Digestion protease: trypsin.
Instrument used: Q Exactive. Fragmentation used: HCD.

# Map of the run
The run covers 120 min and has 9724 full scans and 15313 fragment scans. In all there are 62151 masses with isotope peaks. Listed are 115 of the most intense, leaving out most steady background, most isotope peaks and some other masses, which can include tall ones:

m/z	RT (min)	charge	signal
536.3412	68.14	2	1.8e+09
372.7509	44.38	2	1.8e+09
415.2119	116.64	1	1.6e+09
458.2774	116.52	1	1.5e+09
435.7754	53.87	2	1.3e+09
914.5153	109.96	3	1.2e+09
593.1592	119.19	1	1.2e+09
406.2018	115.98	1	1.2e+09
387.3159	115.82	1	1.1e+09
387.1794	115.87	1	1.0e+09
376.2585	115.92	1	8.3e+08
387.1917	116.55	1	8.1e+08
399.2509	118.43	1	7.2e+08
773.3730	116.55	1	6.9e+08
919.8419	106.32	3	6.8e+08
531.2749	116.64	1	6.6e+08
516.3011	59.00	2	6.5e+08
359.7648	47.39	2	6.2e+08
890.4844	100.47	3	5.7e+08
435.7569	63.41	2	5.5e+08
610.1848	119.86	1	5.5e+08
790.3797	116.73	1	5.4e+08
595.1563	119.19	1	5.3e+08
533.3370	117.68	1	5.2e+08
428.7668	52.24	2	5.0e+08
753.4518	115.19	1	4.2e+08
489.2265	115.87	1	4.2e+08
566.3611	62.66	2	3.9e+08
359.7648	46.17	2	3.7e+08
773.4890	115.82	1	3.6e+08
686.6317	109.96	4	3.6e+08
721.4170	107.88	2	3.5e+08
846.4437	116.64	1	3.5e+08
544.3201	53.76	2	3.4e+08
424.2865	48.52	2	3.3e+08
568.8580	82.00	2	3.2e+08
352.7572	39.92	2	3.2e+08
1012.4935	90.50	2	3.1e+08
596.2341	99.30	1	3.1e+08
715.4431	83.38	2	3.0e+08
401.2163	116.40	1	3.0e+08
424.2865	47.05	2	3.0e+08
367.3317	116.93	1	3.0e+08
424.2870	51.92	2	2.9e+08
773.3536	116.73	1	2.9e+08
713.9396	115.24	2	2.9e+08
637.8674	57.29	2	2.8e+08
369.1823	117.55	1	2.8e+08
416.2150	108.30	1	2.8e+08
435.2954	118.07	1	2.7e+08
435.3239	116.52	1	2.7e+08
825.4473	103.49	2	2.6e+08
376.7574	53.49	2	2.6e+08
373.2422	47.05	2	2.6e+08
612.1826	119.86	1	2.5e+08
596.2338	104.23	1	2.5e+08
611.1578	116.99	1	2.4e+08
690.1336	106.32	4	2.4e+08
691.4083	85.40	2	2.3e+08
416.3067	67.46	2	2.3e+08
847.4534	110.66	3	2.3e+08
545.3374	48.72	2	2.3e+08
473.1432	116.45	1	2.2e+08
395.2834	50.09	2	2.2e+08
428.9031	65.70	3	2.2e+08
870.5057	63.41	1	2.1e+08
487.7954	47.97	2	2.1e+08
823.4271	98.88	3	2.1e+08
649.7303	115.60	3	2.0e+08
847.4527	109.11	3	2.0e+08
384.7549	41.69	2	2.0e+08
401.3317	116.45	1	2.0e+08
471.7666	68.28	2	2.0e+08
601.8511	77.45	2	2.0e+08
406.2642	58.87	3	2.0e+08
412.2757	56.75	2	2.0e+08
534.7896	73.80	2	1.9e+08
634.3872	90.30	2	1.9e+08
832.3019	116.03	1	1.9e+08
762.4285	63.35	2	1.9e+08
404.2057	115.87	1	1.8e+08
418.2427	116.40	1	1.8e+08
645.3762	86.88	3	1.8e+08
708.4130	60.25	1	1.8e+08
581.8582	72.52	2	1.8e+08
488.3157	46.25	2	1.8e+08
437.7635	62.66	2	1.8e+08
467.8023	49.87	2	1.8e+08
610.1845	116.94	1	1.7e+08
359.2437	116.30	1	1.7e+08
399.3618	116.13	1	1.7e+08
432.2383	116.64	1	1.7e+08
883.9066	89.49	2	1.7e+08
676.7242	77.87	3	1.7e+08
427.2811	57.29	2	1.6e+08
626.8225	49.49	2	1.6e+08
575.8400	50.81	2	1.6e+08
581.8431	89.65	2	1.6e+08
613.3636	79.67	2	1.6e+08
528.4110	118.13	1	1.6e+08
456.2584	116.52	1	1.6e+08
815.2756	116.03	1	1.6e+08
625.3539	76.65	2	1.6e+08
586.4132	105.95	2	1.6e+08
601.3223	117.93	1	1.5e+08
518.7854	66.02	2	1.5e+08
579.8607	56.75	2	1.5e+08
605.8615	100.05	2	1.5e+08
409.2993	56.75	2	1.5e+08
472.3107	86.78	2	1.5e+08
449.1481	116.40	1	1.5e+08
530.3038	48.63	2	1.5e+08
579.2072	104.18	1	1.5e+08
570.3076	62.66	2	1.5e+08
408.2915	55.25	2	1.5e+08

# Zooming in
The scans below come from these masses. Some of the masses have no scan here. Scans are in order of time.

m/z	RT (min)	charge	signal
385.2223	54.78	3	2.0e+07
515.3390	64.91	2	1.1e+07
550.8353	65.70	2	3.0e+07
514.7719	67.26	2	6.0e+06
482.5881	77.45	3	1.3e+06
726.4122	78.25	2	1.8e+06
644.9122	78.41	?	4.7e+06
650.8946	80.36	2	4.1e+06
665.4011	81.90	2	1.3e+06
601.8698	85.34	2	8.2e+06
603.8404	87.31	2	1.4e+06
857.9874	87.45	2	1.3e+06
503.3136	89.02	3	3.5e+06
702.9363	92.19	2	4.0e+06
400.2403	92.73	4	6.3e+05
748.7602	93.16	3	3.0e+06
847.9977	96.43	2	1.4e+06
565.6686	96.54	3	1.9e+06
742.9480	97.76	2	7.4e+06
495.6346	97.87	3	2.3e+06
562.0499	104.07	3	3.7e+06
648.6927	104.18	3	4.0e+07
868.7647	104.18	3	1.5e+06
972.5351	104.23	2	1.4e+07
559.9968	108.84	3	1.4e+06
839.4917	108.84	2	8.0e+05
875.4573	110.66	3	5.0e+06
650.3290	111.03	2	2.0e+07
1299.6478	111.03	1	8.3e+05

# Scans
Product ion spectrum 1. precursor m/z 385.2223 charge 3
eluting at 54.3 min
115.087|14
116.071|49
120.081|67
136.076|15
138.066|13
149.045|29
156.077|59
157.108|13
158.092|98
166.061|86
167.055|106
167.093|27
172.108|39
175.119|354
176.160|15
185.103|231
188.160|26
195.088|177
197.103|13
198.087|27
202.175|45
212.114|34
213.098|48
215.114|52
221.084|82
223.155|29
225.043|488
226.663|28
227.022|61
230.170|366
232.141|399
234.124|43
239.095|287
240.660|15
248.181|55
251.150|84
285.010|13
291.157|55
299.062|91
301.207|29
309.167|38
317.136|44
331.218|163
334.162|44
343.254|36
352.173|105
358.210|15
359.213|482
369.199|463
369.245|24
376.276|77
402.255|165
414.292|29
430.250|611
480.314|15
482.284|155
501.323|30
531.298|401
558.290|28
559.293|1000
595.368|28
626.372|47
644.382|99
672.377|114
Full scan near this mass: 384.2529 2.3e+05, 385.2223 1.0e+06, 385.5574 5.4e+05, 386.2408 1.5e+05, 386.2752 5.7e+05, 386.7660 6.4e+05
Peak assignments: 157.108 y_1-H2O | 158.092 y_1-NH3 | 167.093 internal-HG-CO | 175.119 y_1 | 185.103 y_3++ | 195.088 internal-HG | 215.114 y_2-NH3 | 223.155 internal-IH-CO | 230.170 intact tag | 232.141 y_2 | 251.150 internal-IH | 331.218 a_1 | 352.173 y_3-NH3 | 359.213 b_1 | 369.199 y_3 | 402.255 a_2 | 430.250 b_2 | 482.284 y_4 | 531.298 a_3 | 559.293 b_3 | 595.368 y_5 | 644.382 a_4 | 672.377 b_4
Call: [+229.1629]-EAELIHGR
Reliability: 0.99

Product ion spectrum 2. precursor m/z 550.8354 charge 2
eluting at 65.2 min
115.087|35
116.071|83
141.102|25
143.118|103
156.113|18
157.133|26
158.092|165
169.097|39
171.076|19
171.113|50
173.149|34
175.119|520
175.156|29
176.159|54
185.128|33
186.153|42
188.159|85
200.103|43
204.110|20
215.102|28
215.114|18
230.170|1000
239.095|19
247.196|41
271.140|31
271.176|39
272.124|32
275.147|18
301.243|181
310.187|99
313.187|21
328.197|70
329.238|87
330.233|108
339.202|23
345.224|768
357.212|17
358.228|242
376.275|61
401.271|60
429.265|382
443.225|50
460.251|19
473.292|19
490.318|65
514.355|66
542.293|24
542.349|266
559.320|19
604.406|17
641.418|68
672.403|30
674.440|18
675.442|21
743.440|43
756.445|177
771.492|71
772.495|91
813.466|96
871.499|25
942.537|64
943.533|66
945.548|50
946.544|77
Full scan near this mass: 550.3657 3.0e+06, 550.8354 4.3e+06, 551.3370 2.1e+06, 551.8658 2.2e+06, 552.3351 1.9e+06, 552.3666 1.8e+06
Peak assignments: 143.118 internal-GL-CO | 157.133 internal-AI-CO | 158.092 y_1-NH3 | 171.113 internal-GL | 175.119 y_1 | 185.128 internal-AI | 215.102 internal-VD | 230.170 intact tag | 271.176 y_2-NH3 | 272.124 internal-VDG | 328.197 y_3-NH3 | 330.233 a_1 | 345.224 y_3 | 358.228 b_1 | 401.271 a_2 | 429.265 b_2 | 443.225 y_4-NH3 | 460.251 y_4 | 514.355 a_3 | 542.293 y_5-NH3 | 542.349 b_3 | 559.320 y_5 | 641.418 b_4 | 672.403 y_6 | 743.440 y_7 | 756.445 b_5 | 813.466 b_6
Call: [+229.1629]-QAIVDGLR
Reliability: 0.99

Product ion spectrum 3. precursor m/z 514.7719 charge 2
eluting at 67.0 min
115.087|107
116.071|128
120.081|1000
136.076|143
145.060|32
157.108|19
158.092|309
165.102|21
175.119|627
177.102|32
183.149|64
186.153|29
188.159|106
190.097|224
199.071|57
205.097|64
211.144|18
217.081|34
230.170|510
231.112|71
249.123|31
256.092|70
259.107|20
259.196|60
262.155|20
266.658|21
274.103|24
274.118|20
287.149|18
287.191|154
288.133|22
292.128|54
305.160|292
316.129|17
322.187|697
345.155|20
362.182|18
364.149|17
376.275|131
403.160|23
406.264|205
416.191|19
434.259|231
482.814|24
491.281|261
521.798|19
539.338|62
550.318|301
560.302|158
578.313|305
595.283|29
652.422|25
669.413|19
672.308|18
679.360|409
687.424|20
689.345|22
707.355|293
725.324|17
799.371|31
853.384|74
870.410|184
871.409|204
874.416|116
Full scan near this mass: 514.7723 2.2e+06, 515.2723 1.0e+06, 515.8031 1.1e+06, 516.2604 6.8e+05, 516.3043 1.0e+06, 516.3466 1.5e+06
Peak assignments: 120.081 F immonium | 145.060 internal-GS | 157.108 y_1-H2O | 158.092 y_1-NH3 | 175.119 y_1 | 177.102 internal-FG-CO | 199.071 internal-SE-H2O | 205.097 internal-FG | 217.081 internal-SE | 230.170 intact tag | 256.092 internal-GSE-H2O | 259.196 a_1 | 274.103 internal-GSE | 274.118 internal-FGS-H2O | 287.191 b_1 | 292.128 internal-FGS | 305.160 y_2-NH3 | 322.187 y_2 | 364.149 internal-SEF | 406.264 a_2 | 434.259 b_2 | 491.281 b_3 | 550.318 a_4 | 560.302 b_4-H2O | 578.313 b_4 | 595.283 y_5 | 679.360 a_5 | 689.345 b_5-H2O | 707.355 b_5 | 725.324 y_6-NH3
Call: [+229.1629]-GFGSEFR
Reliability: 0.75
Competing matches: something else (prob. 0.25)

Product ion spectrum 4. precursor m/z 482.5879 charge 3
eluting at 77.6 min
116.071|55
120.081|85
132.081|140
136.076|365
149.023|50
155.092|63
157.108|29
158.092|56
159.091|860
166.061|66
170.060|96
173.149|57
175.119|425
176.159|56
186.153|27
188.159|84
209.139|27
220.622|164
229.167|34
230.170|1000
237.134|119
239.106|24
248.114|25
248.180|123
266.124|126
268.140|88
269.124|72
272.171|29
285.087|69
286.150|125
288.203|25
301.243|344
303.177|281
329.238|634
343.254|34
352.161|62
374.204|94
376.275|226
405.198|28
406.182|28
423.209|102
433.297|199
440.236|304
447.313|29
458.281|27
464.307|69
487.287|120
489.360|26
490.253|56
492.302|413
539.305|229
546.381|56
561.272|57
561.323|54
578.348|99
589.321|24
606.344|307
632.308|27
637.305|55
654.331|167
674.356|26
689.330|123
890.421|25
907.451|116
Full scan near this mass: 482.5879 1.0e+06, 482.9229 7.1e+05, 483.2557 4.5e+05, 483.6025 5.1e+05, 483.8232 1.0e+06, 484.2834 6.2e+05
Peak assignments: 136.076 Y immonium | 157.108 y_1-H2O | 158.092 y_1-NH3 | 159.091 W immonium | 175.119 y_1 | 209.139 internal-VH-CO | 220.622 y_3++ | 230.170 intact tag | 237.134 internal-VH | 266.124 internal-HQ | 286.150 y_2-NH3 | 301.243 a_1 | 303.177 y_2 | 329.238 b_1 | 352.161 internal-DVH | 423.209 y_3-NH3 | 440.236 y_3 | 464.307 a_2 | 492.302 b_2 | 539.305 y_4 | 578.348 a_3 | 589.321 b_3-NH3 | 606.344 b_3 | 637.305 y_5-NH3 | 654.331 y_5 | 890.421 b_5-NH3 | 907.451 b_5
Call: [+229.1629]-VYNWDVHQR
Reliability: 0.99

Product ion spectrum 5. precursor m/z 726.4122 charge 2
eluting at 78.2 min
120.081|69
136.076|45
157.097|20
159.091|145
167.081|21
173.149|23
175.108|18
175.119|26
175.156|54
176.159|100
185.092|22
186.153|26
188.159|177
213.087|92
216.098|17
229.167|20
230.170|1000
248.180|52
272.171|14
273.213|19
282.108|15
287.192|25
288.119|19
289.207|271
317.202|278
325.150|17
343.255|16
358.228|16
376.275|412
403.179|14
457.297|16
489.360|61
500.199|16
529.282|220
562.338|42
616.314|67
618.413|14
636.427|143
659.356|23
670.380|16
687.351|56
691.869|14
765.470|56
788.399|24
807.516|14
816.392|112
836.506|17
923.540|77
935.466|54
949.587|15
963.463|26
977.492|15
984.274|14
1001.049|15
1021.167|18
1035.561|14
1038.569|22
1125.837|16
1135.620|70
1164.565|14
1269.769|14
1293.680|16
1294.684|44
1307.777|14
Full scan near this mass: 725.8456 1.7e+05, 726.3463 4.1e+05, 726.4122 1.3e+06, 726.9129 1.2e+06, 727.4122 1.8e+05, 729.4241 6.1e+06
Peak assignments: 120.081 F immonium | 185.092 internal-PD-CO | 213.087 internal-PD | 230.170 intact tag | 288.119 internal-SAE | 289.207 a_1 | 317.202 b_1 | 376.275 y_1 | 489.360 y_2 | 500.199 internal-PDSAE | 529.282 b_3 | 616.314 b_4 | 618.413 y_3-H2O | 636.427 y_3 | 659.356 a_5 | 687.351 b_5 | 765.470 y_4 | 788.399 a_6 | 816.392 b_6 | 836.506 y_5 | 923.540 y_6 | 935.466 a_7 | 963.463 b_7 | 1038.569 y_7 | 1135.620 y_8
Call: [+229.1629]-SPDSAEFLK[+229.1629]
Reliability: 0.99

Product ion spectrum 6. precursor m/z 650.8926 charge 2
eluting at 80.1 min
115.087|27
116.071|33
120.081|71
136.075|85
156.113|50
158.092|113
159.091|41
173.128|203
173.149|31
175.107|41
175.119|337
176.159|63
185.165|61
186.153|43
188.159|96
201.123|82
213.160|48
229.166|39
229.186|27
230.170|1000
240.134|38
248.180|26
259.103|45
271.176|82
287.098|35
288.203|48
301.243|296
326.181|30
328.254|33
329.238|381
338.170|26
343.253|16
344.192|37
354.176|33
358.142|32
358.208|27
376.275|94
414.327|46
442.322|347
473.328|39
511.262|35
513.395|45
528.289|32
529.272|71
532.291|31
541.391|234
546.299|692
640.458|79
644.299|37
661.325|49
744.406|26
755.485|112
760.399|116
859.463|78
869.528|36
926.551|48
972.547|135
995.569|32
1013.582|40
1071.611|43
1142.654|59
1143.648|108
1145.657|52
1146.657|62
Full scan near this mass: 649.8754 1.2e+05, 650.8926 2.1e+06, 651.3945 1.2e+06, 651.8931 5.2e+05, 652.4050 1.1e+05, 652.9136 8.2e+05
Peak assignments: 158.092 y_1-NH3 | 173.128 internal-SL-CO | 175.119 y_1 | 185.165 internal-LV-CO | 201.123 internal-SL | 213.160 internal-LV | 230.170 intact tag | 259.103 internal-GGGS | 271.176 y_2-NH3 | 287.098 internal-DGGG | 288.203 y_2 | 301.243 a_1 | 329.238 b_1 | 358.208 y_3-NH3 | 414.327 a_2 | 442.322 b_2 | 513.395 a_3 | 528.289 y_6-H2O | 529.272 y_6-NH3 | 541.391 b_3 | 546.299 y_6 | 640.458 b_4 | 644.299 y_7-NH3 | 661.325 y_7 | 755.485 b_5 | 760.399 y_8 | 859.463 y_9 | 869.528 b_7 | 926.551 b_8 | 972.547 y_10 | 995.569 b_9-H2O | 1013.582 b_9
Call: [+229.1629]-VLVVDGGGSLR
Reliability: 0.99

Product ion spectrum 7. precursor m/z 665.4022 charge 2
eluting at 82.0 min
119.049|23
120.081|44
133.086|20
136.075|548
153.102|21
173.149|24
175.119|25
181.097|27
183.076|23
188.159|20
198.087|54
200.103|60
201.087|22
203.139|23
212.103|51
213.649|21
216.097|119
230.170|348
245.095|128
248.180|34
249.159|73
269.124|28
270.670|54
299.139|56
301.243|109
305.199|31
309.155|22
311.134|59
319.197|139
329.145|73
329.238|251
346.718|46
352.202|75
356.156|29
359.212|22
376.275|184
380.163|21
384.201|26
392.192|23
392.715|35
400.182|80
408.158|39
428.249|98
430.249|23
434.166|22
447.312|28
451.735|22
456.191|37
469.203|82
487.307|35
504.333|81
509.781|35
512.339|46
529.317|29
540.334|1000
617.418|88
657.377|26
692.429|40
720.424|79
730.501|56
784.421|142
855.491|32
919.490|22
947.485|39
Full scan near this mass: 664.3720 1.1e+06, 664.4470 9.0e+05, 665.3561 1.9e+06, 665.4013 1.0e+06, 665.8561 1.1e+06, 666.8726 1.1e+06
Peak assignments: 183.076 b_2-H2O | 201.087 b_2 | 230.170 intact tag | 311.134 b_3-H2O | 329.145 b_3 | 376.275 y_1 | 400.182 b_4 | 469.203 b_5-H2O | 487.307 y_2-NH3 | 504.333 y_2 | 617.418 y_3 | 730.501 y_4
Call: [+42.0106]-ASQASLLLQK[+229.1629]
Reliability: 0.90

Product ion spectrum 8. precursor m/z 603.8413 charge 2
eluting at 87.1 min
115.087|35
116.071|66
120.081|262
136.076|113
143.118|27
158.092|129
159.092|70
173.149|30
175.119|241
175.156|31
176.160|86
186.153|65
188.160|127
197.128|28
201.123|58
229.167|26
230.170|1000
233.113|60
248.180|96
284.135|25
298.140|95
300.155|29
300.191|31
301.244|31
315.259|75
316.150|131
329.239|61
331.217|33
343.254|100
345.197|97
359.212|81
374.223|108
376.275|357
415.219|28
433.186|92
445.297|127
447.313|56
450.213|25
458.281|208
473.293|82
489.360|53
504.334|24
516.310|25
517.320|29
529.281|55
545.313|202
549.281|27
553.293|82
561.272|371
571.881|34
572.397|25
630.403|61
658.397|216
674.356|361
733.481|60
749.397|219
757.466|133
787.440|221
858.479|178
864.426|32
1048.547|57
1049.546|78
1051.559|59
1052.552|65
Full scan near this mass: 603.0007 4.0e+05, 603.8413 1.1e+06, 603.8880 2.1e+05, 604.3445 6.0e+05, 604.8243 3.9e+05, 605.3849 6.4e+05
Peak assignments: 158.092 y_1-NH3 | 175.119 y_1 | 230.170 intact tag | 298.140 internal-DSI-H2O | 300.191 internal-SIV | 315.259 a_1 | 316.150 internal-DSI | 343.254 b_1 | 415.219 internal-DSIV | 433.186 y_4-NH3 | 450.213 y_4 | 458.281 b_2 | 517.320 a_3 | 545.313 b_3 | 549.281 y_5 | 630.403 a_4 | 658.397 b_4 | 749.397 y_7 | 757.466 b_5 | 864.426 y_8
Call: [+229.1629]-LDSIVMGSR
Reliability: 0.99

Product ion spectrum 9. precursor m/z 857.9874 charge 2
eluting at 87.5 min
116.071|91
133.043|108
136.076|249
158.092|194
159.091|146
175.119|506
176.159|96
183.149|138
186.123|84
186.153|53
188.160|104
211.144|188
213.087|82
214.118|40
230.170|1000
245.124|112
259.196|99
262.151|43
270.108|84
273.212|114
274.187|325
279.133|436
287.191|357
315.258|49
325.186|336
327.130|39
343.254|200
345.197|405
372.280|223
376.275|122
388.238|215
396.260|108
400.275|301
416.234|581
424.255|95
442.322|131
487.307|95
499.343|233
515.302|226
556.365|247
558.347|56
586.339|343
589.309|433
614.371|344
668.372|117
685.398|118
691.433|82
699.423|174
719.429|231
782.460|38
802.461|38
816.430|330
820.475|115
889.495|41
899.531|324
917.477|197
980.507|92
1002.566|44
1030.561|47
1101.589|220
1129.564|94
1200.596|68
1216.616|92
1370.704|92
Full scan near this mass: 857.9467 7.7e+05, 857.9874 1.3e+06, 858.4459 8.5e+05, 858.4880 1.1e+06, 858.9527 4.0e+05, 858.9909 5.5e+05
Peak assignments: 158.092 y_1-NH3 | 175.119 y_1 | 230.170 intact tag | 245.124 y_2-NH3 | 259.196 a_1 | 262.151 y_2 | 287.191 b_1 | 325.186 internal-PLN | 372.280 a_2 | 400.275 b_2 | 424.255 internal-PLNV | 499.343 b_3 | 614.371 b_4 | 668.372 y_6-NH3 | 685.398 y_6 | 816.430 b_6 | 899.531 y_8 | 917.477 b_7 | 1002.566 a_8 | 1030.561 b_8 | 1101.589 y_10 | 1216.616 y_11
Call: [+229.1629]-GLVDSDTLPLNVSR
Reliability: 0.90

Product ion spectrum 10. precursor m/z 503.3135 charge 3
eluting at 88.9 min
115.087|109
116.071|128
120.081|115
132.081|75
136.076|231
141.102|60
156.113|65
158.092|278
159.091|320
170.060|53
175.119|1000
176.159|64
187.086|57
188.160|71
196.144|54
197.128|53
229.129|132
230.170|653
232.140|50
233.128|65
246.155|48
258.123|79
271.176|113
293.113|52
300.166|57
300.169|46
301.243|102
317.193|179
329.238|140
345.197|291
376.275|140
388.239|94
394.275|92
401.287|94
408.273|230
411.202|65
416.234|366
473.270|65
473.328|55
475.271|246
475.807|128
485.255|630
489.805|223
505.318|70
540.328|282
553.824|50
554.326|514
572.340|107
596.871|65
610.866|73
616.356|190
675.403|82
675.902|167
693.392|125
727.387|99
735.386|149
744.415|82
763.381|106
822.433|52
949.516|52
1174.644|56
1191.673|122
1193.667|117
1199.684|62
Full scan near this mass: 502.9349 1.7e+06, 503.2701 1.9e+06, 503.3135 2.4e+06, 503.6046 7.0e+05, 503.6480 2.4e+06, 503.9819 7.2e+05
Peak assignments: 136.076 Y immonium | 158.092 y_1-NH3 | 175.119 y_1 | 230.170 intact tag | 271.176 y_2-NH3 | 301.243 a_1 | 329.238 b_1 | 401.287 y_3 | 408.273 b_3++ | 489.805 b_4++ | 554.326 b_5++ | 610.866 b_6++ | 693.392 y_5 | 822.433 y_6
Call: [+229.1629]-VK[+229.1629]EYELLR
Reliability: 0.99

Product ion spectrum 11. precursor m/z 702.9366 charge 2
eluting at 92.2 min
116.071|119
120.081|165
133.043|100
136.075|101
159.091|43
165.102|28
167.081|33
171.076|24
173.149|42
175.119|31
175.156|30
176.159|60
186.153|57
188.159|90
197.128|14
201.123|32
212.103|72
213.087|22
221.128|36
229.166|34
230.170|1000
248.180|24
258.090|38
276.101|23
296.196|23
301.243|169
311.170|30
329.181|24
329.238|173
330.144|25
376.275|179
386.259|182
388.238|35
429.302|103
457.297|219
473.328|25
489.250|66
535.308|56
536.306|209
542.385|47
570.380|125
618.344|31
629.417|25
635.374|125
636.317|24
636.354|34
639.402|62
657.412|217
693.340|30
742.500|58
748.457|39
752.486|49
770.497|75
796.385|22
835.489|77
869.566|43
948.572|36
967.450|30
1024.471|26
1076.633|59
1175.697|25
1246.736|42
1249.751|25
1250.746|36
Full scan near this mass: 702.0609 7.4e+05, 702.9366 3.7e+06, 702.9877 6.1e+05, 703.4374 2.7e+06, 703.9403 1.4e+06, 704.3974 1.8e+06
Peak assignments: 133.043 C(cam) immonium | 201.123 internal-LS | 230.170 intact tag | 301.243 a_1 | 329.181 internal-GALS | 329.238 b_1 | 376.275 y_1 | 386.259 b_2 | 429.302 a_3 | 457.297 b_3 | 536.306 y_2 | 542.385 a_4 | 570.380 b_4 | 618.344 y_3-NH3 | 629.417 a_5 | 635.374 y_3 | 639.402 b_5-H2O | 657.412 b_5 | 742.500 a_6 | 748.457 y_4 | 752.486 b_6-H2O | 770.497 b_6 | 835.489 y_5 | 869.566 b_7 | 948.572 y_6 | 1076.633 y_8
Call: [+229.1629]-VGALSIVC[+57.0215]K[+229.1629]
Reliability: 0.99

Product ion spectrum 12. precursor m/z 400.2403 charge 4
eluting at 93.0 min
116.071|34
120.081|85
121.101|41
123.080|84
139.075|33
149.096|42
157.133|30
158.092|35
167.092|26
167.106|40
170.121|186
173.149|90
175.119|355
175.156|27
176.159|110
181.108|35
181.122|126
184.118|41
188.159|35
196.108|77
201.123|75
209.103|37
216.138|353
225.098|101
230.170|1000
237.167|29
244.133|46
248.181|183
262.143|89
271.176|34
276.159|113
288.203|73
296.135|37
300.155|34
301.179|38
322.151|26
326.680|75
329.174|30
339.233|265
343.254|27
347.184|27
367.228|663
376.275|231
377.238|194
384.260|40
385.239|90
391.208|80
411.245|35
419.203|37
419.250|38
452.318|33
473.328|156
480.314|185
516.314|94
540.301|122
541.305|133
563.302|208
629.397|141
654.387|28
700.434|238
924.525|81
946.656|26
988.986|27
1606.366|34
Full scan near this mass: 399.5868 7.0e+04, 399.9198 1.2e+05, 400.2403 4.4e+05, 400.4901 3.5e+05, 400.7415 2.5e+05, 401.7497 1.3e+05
Peak assignments: 158.092 y_1-NH3 | 175.119 y_1 | 184.118 b_1++ | 230.170 intact tag | 271.176 y_2-NH3 | 288.203 y_2 | 296.135 internal-SHA | 300.155 internal-ALD | 322.151 internal-PSH | 339.233 a_1 | 367.228 b_1 | 384.260 y_3-NH3 | 411.245 y_11+++ | 419.203 internal-PPSH | 419.250 y_7++ | 452.318 a_2 | 480.314 b_2 | 516.314 y_4 | 629.397 y_5 | 700.434 y_6 | 924.525 y_8
Call: [+229.1629]-HIPPSHALDLIR
Reliability: 0.95

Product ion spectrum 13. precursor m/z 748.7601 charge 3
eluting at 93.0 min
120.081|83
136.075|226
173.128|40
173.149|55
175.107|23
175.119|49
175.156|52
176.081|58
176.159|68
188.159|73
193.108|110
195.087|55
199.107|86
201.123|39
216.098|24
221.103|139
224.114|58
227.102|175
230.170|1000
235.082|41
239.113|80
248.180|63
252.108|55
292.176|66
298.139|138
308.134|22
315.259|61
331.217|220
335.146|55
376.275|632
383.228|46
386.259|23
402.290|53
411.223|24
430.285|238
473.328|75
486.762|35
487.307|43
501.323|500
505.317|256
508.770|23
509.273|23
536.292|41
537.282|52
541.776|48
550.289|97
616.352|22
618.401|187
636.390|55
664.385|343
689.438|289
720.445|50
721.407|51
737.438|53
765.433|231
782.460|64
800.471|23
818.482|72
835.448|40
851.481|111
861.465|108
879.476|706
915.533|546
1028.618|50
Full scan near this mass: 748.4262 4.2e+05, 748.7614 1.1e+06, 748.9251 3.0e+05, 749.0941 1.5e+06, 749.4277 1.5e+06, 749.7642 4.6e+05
Peak assignments: 136.075 Y immonium | 173.128 internal-TV-CO | 199.107 internal-PE-CO | 201.123 internal-TV | 216.098 internal-TN | 221.103 internal-HT-H2O | 224.114 internal-NH-CO | 227.102 internal-PE | 230.170 intact tag | 239.113 internal-HT | 252.108 internal-NH | 298.139 internal-PEA | 331.217 b_1 | 376.275 y_1 | 402.290 a_2 | 411.223 internal-LPEA | 430.285 b_2 | 473.328 a_3 | 487.307 y_2-H2O | 501.323 b_3 | 505.317 y_2 | 508.770 b_7++ | 509.273 b_7++ iso1 | 550.289 b_8-H2O++ | 618.401 y_3 | 636.390 a_4 | 664.385 b_4 | 689.438 y_4 | 737.438 a_5 | 765.433 b_5 | 800.471 y_5-H2O | 818.482 y_5 | 851.481 a_6 | 861.465 b_6-H2O | 879.476 b_6 | 915.533 y_6 | 1028.618 y_7
Call: [+229.1629]-TVAYTNHTVLPEALEK[+229.1629]
Reliability: 0.99

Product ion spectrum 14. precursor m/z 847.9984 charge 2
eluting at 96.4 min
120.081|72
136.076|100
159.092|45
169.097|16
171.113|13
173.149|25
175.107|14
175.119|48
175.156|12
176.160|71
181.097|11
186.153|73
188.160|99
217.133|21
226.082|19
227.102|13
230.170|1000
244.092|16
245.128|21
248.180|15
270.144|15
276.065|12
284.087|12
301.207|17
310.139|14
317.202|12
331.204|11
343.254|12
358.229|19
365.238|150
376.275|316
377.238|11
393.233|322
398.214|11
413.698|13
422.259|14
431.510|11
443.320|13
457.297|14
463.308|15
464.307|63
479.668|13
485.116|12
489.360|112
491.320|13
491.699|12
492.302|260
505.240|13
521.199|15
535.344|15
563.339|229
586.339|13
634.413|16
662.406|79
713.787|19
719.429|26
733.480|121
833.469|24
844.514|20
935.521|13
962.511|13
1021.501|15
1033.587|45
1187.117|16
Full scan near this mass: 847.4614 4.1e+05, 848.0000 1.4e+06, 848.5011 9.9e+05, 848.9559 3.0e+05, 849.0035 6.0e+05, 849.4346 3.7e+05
Peak assignments: 120.081 F immonium | 136.076 Y immonium | 171.113 internal-VA | 217.133 internal-PF-CO | 226.082 internal-NE-H2O | 227.102 internal-EP | 230.170 intact tag | 244.092 internal-NE | 245.128 internal-PF | 365.238 a_1 | 376.275 y_1 | 393.233 b_1 | 464.307 a_2 | 489.360 y_2 | 492.302 b_2 | 535.344 a_3 | 563.339 b_3 | 634.413 a_4 | 662.406 b_4 | 719.429 b_5 | 733.480 y_4 | 833.469 b_6 | 844.514 y_5-H2O | 962.511 b_7 | 1033.587 y_7
Call: [+229.1629]-YVAVGNEPFLK[+229.1629]
Reliability: 0.99

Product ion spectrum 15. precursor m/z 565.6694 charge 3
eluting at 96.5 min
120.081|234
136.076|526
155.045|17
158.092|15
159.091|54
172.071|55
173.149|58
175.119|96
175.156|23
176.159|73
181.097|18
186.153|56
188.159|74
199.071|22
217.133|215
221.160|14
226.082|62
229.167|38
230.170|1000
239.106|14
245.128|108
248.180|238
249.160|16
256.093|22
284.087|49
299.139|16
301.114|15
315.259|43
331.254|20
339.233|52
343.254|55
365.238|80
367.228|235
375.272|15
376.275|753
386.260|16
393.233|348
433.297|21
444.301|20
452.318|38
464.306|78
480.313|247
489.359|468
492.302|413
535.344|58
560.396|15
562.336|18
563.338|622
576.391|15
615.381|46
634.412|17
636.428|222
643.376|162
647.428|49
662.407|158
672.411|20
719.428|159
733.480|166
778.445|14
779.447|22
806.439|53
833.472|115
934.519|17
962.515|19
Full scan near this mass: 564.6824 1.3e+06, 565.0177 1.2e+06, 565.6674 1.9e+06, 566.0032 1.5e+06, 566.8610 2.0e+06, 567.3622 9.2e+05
Same neutral mass as scan 14, in a different charge state and at about the same time. The peaks in common include scan 14's b_3, b_4, b_5, b_6, b_7, y_1, y_2 and y_4.
Peak assignments: 120.081 F immonium | 136.076 Y immonium | 172.071 internal-GN | 217.133 internal-PF-CO | 230.170 intact tag | 245.128 internal-PF | 301.114 internal-GNE | 365.238 a_1 | 376.275 y_1 | 393.233 b_1 | 464.306 a_2 | 489.359 y_2 | 492.302 b_2 | 535.344 a_3 | 563.338 b_3 | 634.412 a_4 | 636.428 y_3 | 643.376 y_10-NH3++ | 662.407 b_4 | 719.428 b_5 | 733.480 y_4 | 833.472 b_6 | 934.519 a_7 | 962.515 b_7
Call: [+229.1629]-YVAVGNEPFLK[+229.1629]
Reliability: 0.99

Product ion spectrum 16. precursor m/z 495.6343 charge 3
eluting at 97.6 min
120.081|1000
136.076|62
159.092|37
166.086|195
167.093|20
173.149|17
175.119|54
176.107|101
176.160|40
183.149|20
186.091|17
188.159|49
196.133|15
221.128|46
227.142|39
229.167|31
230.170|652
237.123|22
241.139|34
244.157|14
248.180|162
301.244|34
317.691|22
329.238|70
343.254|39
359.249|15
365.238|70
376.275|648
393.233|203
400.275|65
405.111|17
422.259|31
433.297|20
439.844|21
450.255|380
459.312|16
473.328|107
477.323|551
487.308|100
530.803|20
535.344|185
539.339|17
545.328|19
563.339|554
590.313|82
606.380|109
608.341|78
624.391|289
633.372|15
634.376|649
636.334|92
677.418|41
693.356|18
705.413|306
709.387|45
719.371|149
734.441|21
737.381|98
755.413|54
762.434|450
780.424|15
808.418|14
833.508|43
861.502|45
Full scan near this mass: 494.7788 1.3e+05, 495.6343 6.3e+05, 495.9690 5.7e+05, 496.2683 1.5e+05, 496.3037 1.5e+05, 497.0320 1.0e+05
Peak assignments: 120.081 F immonium | 136.076 Y immonium | 230.170 intact tag | 359.249 y_1-NH3 | 365.238 a_1 | 376.275 y_1 | 393.233 b_1 | 422.259 a_2 | 450.255 b_2 | 459.312 y_2-H2O | 477.323 y_2 | 535.344 a_3 | 545.328 b_3-H2O | 563.339 b_3 | 606.380 y_3-H2O | 624.391 y_3 | 634.376 b_4 | 677.418 a_5 | 705.413 b_5 | 734.441 a_6 | 762.434 b_6 | 833.508 y_6-H2O | 861.502 b_7
Call: [+229.1629]-YGLAAGVFTK[+229.1629]
Reliability: 0.99

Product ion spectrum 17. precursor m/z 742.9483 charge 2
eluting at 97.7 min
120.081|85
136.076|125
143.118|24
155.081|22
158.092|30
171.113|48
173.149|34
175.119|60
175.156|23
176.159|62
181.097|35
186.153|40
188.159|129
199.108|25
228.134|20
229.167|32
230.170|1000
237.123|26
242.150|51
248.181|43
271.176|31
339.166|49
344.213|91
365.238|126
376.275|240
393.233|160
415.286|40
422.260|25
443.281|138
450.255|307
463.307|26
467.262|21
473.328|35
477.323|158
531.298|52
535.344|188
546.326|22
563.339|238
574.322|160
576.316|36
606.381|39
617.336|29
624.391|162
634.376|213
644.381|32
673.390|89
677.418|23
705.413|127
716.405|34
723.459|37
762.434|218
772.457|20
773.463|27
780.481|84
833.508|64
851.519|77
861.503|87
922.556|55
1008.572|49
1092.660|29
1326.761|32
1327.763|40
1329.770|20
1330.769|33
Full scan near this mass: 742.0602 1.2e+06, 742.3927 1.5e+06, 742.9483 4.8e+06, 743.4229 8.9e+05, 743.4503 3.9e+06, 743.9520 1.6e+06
Same neutral mass as scan 16, at another charge and at about the same time. Recurring here: that scan's b_3, b_4, b_5, b_6, b_7, y_1, y_2 and y_3.
Peak assignments: 120.081 F immonium | 136.076 Y immonium | 143.118 internal-GL-CO | 171.113 internal-GL | 228.134 internal-AGV | 230.170 intact tag | 242.150 internal-GLA | 365.238 a_1 | 376.275 y_1 | 393.233 b_1 | 422.260 a_2 | 450.255 b_2 | 477.323 y_2 | 535.344 a_3 | 563.339 b_3 | 606.381 y_3-H2O | 624.391 y_3 | 634.376 b_4 | 677.418 a_5 | 705.413 b_5 | 723.459 y_4 | 762.434 b_6 | 780.481 y_5 | 833.508 y_6-H2O | 851.519 y_6 | 861.503 b_7 | 922.556 y_7 | 1008.572 b_8 | 1092.660 y_9
Call: [+229.1629]-YGLAAGVFTK[+229.1629]
Reliability: 0.99

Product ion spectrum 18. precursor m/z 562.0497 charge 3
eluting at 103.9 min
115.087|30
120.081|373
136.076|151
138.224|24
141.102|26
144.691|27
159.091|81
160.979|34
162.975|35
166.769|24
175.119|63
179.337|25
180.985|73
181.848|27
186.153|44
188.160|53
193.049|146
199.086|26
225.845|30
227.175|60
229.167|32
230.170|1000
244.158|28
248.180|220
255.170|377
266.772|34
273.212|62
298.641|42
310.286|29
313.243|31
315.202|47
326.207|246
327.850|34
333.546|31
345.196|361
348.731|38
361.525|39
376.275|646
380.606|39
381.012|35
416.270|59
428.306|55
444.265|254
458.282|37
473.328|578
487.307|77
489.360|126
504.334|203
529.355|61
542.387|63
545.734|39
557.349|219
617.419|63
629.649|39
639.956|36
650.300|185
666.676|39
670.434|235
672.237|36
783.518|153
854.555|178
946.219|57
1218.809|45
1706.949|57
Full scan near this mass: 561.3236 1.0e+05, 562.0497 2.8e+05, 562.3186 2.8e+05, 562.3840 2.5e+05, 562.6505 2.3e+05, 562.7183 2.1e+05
Peak assignments: 230.170 intact tag | 345.196 b_1 | 376.275 y_1 | 416.270 a_2 | 444.265 b_2 | 473.328 y_2 | 529.355 a_3 | 542.387 internal-LAK[+229.1629] | 557.349 b_3 | 670.434 b_4 | 783.518 b_5 | 854.555 b_6
Call: [+229.1629]-DVLLLAK[+229.1629]PK[+229.1629]
Reliability: 0.99

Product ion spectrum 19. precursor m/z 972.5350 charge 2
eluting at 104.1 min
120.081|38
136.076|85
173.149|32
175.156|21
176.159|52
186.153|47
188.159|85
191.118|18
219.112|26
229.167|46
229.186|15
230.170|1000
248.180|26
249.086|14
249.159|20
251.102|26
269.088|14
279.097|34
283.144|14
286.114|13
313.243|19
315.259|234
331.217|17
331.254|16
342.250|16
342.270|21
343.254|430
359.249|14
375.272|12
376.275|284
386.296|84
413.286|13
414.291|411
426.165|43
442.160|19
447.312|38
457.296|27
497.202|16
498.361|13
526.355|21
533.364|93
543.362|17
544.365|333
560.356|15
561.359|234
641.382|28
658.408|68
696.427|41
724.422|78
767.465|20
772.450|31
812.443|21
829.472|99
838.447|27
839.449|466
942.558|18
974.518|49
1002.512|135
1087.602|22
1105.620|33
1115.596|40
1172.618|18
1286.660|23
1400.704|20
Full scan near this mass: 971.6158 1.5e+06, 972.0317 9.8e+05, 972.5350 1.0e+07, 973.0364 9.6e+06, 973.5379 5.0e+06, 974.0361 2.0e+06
Peak assignments: 120.081 F immonium | 136.076 Y immonium | 191.118 internal-AF-CO | 219.112 internal-AF | 230.170 intact tag | 251.102 internal-YD-CO | 279.097 internal-YD | 286.114 internal-GNN | 315.259 a_1 | 343.254 b_1 | 359.249 y_1-NH3 | 376.275 y_1 | 386.296 a_2 | 414.291 b_2 | 426.165 internal-FYD | 442.160 internal-YDY | 447.312 y_2 | 497.202 internal-AFYD | 526.355 y_3-H2O | 533.364 a_3 | 544.365 y_3 | 561.359 b_3 | 641.382 y_4-NH3 | 658.408 y_4 | 696.427 a_4 | 724.422 b_4 | 772.450 y_5 | 812.443 y_6-NH3 | 829.472 y_6 | 839.449 b_5 | 942.558 y_7 | 974.518 a_6 | 1002.512 b_6 | 1087.602 a_7 | 1105.620 y_8 | 1115.596 b_7 | 1172.618 b_8 | 1286.660 b_9 | 1400.704 b_10
Call: [+229.1629]-LAFYDYIGNNPAK[+229.1629]
Reliability: 0.99

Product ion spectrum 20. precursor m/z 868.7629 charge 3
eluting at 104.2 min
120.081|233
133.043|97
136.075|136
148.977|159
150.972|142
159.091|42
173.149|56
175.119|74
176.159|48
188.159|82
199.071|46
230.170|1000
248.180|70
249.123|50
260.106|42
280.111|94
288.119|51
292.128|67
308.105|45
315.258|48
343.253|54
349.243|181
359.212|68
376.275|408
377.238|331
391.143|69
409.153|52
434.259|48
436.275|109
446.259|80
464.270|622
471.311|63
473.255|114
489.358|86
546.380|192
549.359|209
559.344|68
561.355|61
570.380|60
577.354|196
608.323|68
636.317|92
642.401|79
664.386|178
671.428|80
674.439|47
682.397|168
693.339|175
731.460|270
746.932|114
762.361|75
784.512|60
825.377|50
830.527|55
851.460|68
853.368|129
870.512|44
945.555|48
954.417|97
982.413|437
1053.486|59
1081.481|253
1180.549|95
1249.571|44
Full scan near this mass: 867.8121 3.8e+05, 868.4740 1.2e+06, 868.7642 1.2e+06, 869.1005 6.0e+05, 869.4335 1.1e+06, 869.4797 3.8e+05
Peak assignments: 120.081 F immonium | 133.043 C(cam) immonium | 136.075 Y immonium | 230.170 intact tag | 249.123 internal-FT | 260.106 internal-VC[+57.0215] | 280.111 internal-C[+57.0215]F-CO | 288.119 internal-TAD | 308.105 internal-C[+57.0215]F | 359.212 b_1 | 376.275 y_1 | 391.143 internal-C[+57.0215]FT-H2O | 409.153 internal-C[+57.0215]FT | 473.255 b_2 | 489.358 y_2 | 546.380 y_3 | 608.323 a_3 | 636.317 b_3 | 674.439 y_4 | 693.339 b_4 | 731.460 y_5 | 825.377 a_5 | 830.527 y_6 | 853.368 b_5 | 945.555 y_7 | 954.417 a_6 | 982.413 b_6 | 1053.486 a_7 | 1081.481 b_7 | 1180.549 b_8
Call: [+229.1629]-ENYGC[+57.0215]EVVC[+57.0215]FTADVGQGIK[+229.1629]
Reliability: 0.99

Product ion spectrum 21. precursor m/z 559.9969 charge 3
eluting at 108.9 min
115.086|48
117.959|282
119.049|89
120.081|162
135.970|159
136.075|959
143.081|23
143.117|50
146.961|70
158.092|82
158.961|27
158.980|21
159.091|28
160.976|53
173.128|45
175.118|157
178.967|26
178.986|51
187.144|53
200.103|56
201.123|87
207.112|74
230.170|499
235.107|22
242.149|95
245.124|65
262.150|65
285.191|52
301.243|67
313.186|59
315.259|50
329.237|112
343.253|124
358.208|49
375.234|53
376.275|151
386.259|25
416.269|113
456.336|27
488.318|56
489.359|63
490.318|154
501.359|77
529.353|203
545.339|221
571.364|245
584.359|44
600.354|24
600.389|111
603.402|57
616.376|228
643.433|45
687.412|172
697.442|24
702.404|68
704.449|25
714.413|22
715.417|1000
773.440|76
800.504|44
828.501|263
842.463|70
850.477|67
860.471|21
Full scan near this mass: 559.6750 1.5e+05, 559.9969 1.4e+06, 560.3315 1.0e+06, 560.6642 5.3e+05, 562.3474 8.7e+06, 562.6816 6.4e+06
Peak assignments: 115.086 internal-AA-CO | 136.075 Y immonium | 143.081 internal-AA | 158.092 y_1-NH3 | 173.128 internal-SL-CO | 175.118 y_1 | 200.103 internal-AAG | 201.123 internal-SL | 207.112 internal-YA-CO | 230.170 intact tag | 235.107 internal-YA | 242.149 internal-AGL | 245.124 y_2-NH3 | 262.150 y_2 | 301.243 a_1 | 313.186 internal-AAGL | 329.237 b_1 | 358.208 y_3-NH3 | 375.234 y_3 | 416.269 b_2 | 488.318 y_4 | 501.359 a_3 | 529.353 b_3 | 545.339 y_5 | 600.389 b_4 | 616.376 y_6 | 687.412 y_7 | 715.417 b_5 | 800.504 a_6 | 828.501 b_6 | 850.477 y_8
Call: [+229.1629]-VSLADLYAAGLISR
Reliability: 0.99

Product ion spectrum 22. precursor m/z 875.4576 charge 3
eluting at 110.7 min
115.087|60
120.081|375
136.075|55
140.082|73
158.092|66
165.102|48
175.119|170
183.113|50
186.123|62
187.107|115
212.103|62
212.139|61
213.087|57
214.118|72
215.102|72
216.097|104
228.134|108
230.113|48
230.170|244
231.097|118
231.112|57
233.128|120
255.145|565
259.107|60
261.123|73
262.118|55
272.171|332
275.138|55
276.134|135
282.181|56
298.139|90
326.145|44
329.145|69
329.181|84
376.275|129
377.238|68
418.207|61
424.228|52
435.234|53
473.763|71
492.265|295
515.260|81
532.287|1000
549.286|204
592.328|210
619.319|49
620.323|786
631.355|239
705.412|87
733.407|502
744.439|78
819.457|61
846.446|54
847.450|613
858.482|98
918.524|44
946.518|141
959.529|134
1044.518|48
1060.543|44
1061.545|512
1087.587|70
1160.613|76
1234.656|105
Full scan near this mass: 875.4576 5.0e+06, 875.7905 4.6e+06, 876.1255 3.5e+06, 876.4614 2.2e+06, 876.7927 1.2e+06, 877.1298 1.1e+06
Peak assignments: 120.081 F immonium | 136.075 Y immonium | 158.092 y_1-NH3 | 175.119 y_1 | 186.123 internal-NV-CO | 187.107 internal-VD-CO | 212.103 internal-QT-H2O | 213.087 internal-TE-H2O | 214.118 internal-NV | 215.102 internal-VD | 216.097 internal-TN | 228.134 internal-LN | 230.113 internal-QT | 230.170 intact tag | 231.097 internal-TE | 233.128 internal-PY-CO | 255.145 y_2-NH3 | 261.123 internal-PY | 272.171 y_2 | 276.134 internal-FQ | 329.145 internal-NVD | 329.181 internal-TNL | 377.238 b_1 | 418.207 y_3-NH3 | 435.234 y_3 | 492.265 b_2 | 515.260 y_4-NH3 | 532.287 y_4 | 549.286 b_3 | 592.328 a_4 | 620.323 b_4 | 631.355 y_5 | 705.412 a_5 | 733.407 b_5 | 744.439 y_6 | 819.457 a_6 | 847.450 b_6 | 858.482 y_7 | 918.524 a_7 | 946.518 b_7 | 959.529 y_8 | 1044.518 b_8-NH3 | 1061.545 b_8 | 1087.587 y_9 | 1160.613 b_9 | 1234.656 y_10
Call: [+229.1629]-FDGALNVDVTEFQTNLVPYPR
Reliability: 0.99

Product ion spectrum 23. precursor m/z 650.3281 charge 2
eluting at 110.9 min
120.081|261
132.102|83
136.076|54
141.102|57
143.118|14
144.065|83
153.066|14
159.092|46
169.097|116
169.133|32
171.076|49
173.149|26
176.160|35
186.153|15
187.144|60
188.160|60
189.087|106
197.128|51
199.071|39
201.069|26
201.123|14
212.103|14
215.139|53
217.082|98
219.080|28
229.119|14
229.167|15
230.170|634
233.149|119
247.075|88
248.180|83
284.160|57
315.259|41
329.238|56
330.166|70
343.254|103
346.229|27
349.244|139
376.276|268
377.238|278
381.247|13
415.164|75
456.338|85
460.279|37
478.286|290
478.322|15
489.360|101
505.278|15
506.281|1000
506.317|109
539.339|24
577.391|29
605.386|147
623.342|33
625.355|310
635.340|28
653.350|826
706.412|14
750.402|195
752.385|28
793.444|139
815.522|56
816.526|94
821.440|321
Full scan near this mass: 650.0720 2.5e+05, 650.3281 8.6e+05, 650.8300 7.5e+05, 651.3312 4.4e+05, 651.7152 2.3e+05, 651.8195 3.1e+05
Peak assignments: 120.081 F immonium | 132.102 y_1 | 141.102 internal-PA-CO | 169.097 internal-PA | 189.087 internal-DT-CO | 199.071 internal-DT-H2O | 215.139 y_2-H2O | 217.082 internal-DT | 219.080 internal-MD-CO | 230.170 intact tag | 233.149 y_2 | 247.075 internal-MD | 330.166 y_3-H2O | 349.244 a_1 | 377.238 b_1 | 415.164 internal-PAMD | 478.286 a_2 | 506.281 b_2 | 625.355 a_3 | 635.340 b_3-H2O | 653.350 b_3 | 750.402 b_4 | 793.444 a_5 | 821.440 b_5
Call: [+229.1629]-FEFPAMDTL
Reliability: 0.99

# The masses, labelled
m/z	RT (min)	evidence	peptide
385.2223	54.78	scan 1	[+229.1629]-EAELIHGR
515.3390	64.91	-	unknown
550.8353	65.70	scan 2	[+229.1629]-QAIVDGLR
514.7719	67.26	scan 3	[+229.1629]-GFGSEFR (uncertain)
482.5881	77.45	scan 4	[+229.1629]-VYNWDVHQR
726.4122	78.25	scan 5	[+229.1629]-SPDSAEFLK[+229.1629]
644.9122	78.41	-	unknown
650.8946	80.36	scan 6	[+229.1629]-VLVVDGGGSLR
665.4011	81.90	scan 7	[+42.0106]-ASQASLLLQK[+229.1629]
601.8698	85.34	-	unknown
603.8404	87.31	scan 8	[+229.1629]-LDSIVMGSR
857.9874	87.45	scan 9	[+229.1629]-GLVDSDTLPLNVSR
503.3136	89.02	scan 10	[+229.1629]-VK[+229.1629]EYELLR
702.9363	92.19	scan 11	[+229.1629]-VGALSIVC[+57.0215]K[+229.1629]
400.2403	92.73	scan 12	[+229.1629]-HIPPSHALDLIR
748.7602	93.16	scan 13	[+229.1629]-TVAYTNHTVLPEALEK[+229.1629]
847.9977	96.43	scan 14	[+229.1629]-YVAVGNEPFLK[+229.1629]
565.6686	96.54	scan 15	[+229.1629]-YVAVGNEPFLK[+229.1629]
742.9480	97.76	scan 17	[+229.1629]-YGLAAGVFTK[+229.1629]
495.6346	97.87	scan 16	[+229.1629]-YGLAAGVFTK[+229.1629]
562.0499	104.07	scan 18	[+229.1629]-DVLLLAK[+229.1629]PK[+229.1629]
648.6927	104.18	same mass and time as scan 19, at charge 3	[+229.1629]-LAFYDYIGNNPAK[+229.1629]
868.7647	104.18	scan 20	[+229.1629]-ENYGC[+57.0215]EVVC[+57.0215]FTADVGQGIK[+229.1629]
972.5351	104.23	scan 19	[+229.1629]-LAFYDYIGNNPAK[+229.1629]
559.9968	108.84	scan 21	[+229.1629]-VSLADLYAAGLISR
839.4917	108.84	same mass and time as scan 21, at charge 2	[+229.1629]-VSLADLYAAGLISR
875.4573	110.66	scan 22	[+229.1629]-FDGALNVDVTEFQTNLVPYPR
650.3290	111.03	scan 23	[+229.1629]-FEFPAMDTL
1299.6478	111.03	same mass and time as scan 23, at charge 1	[+229.1629]-FEFPAMDTL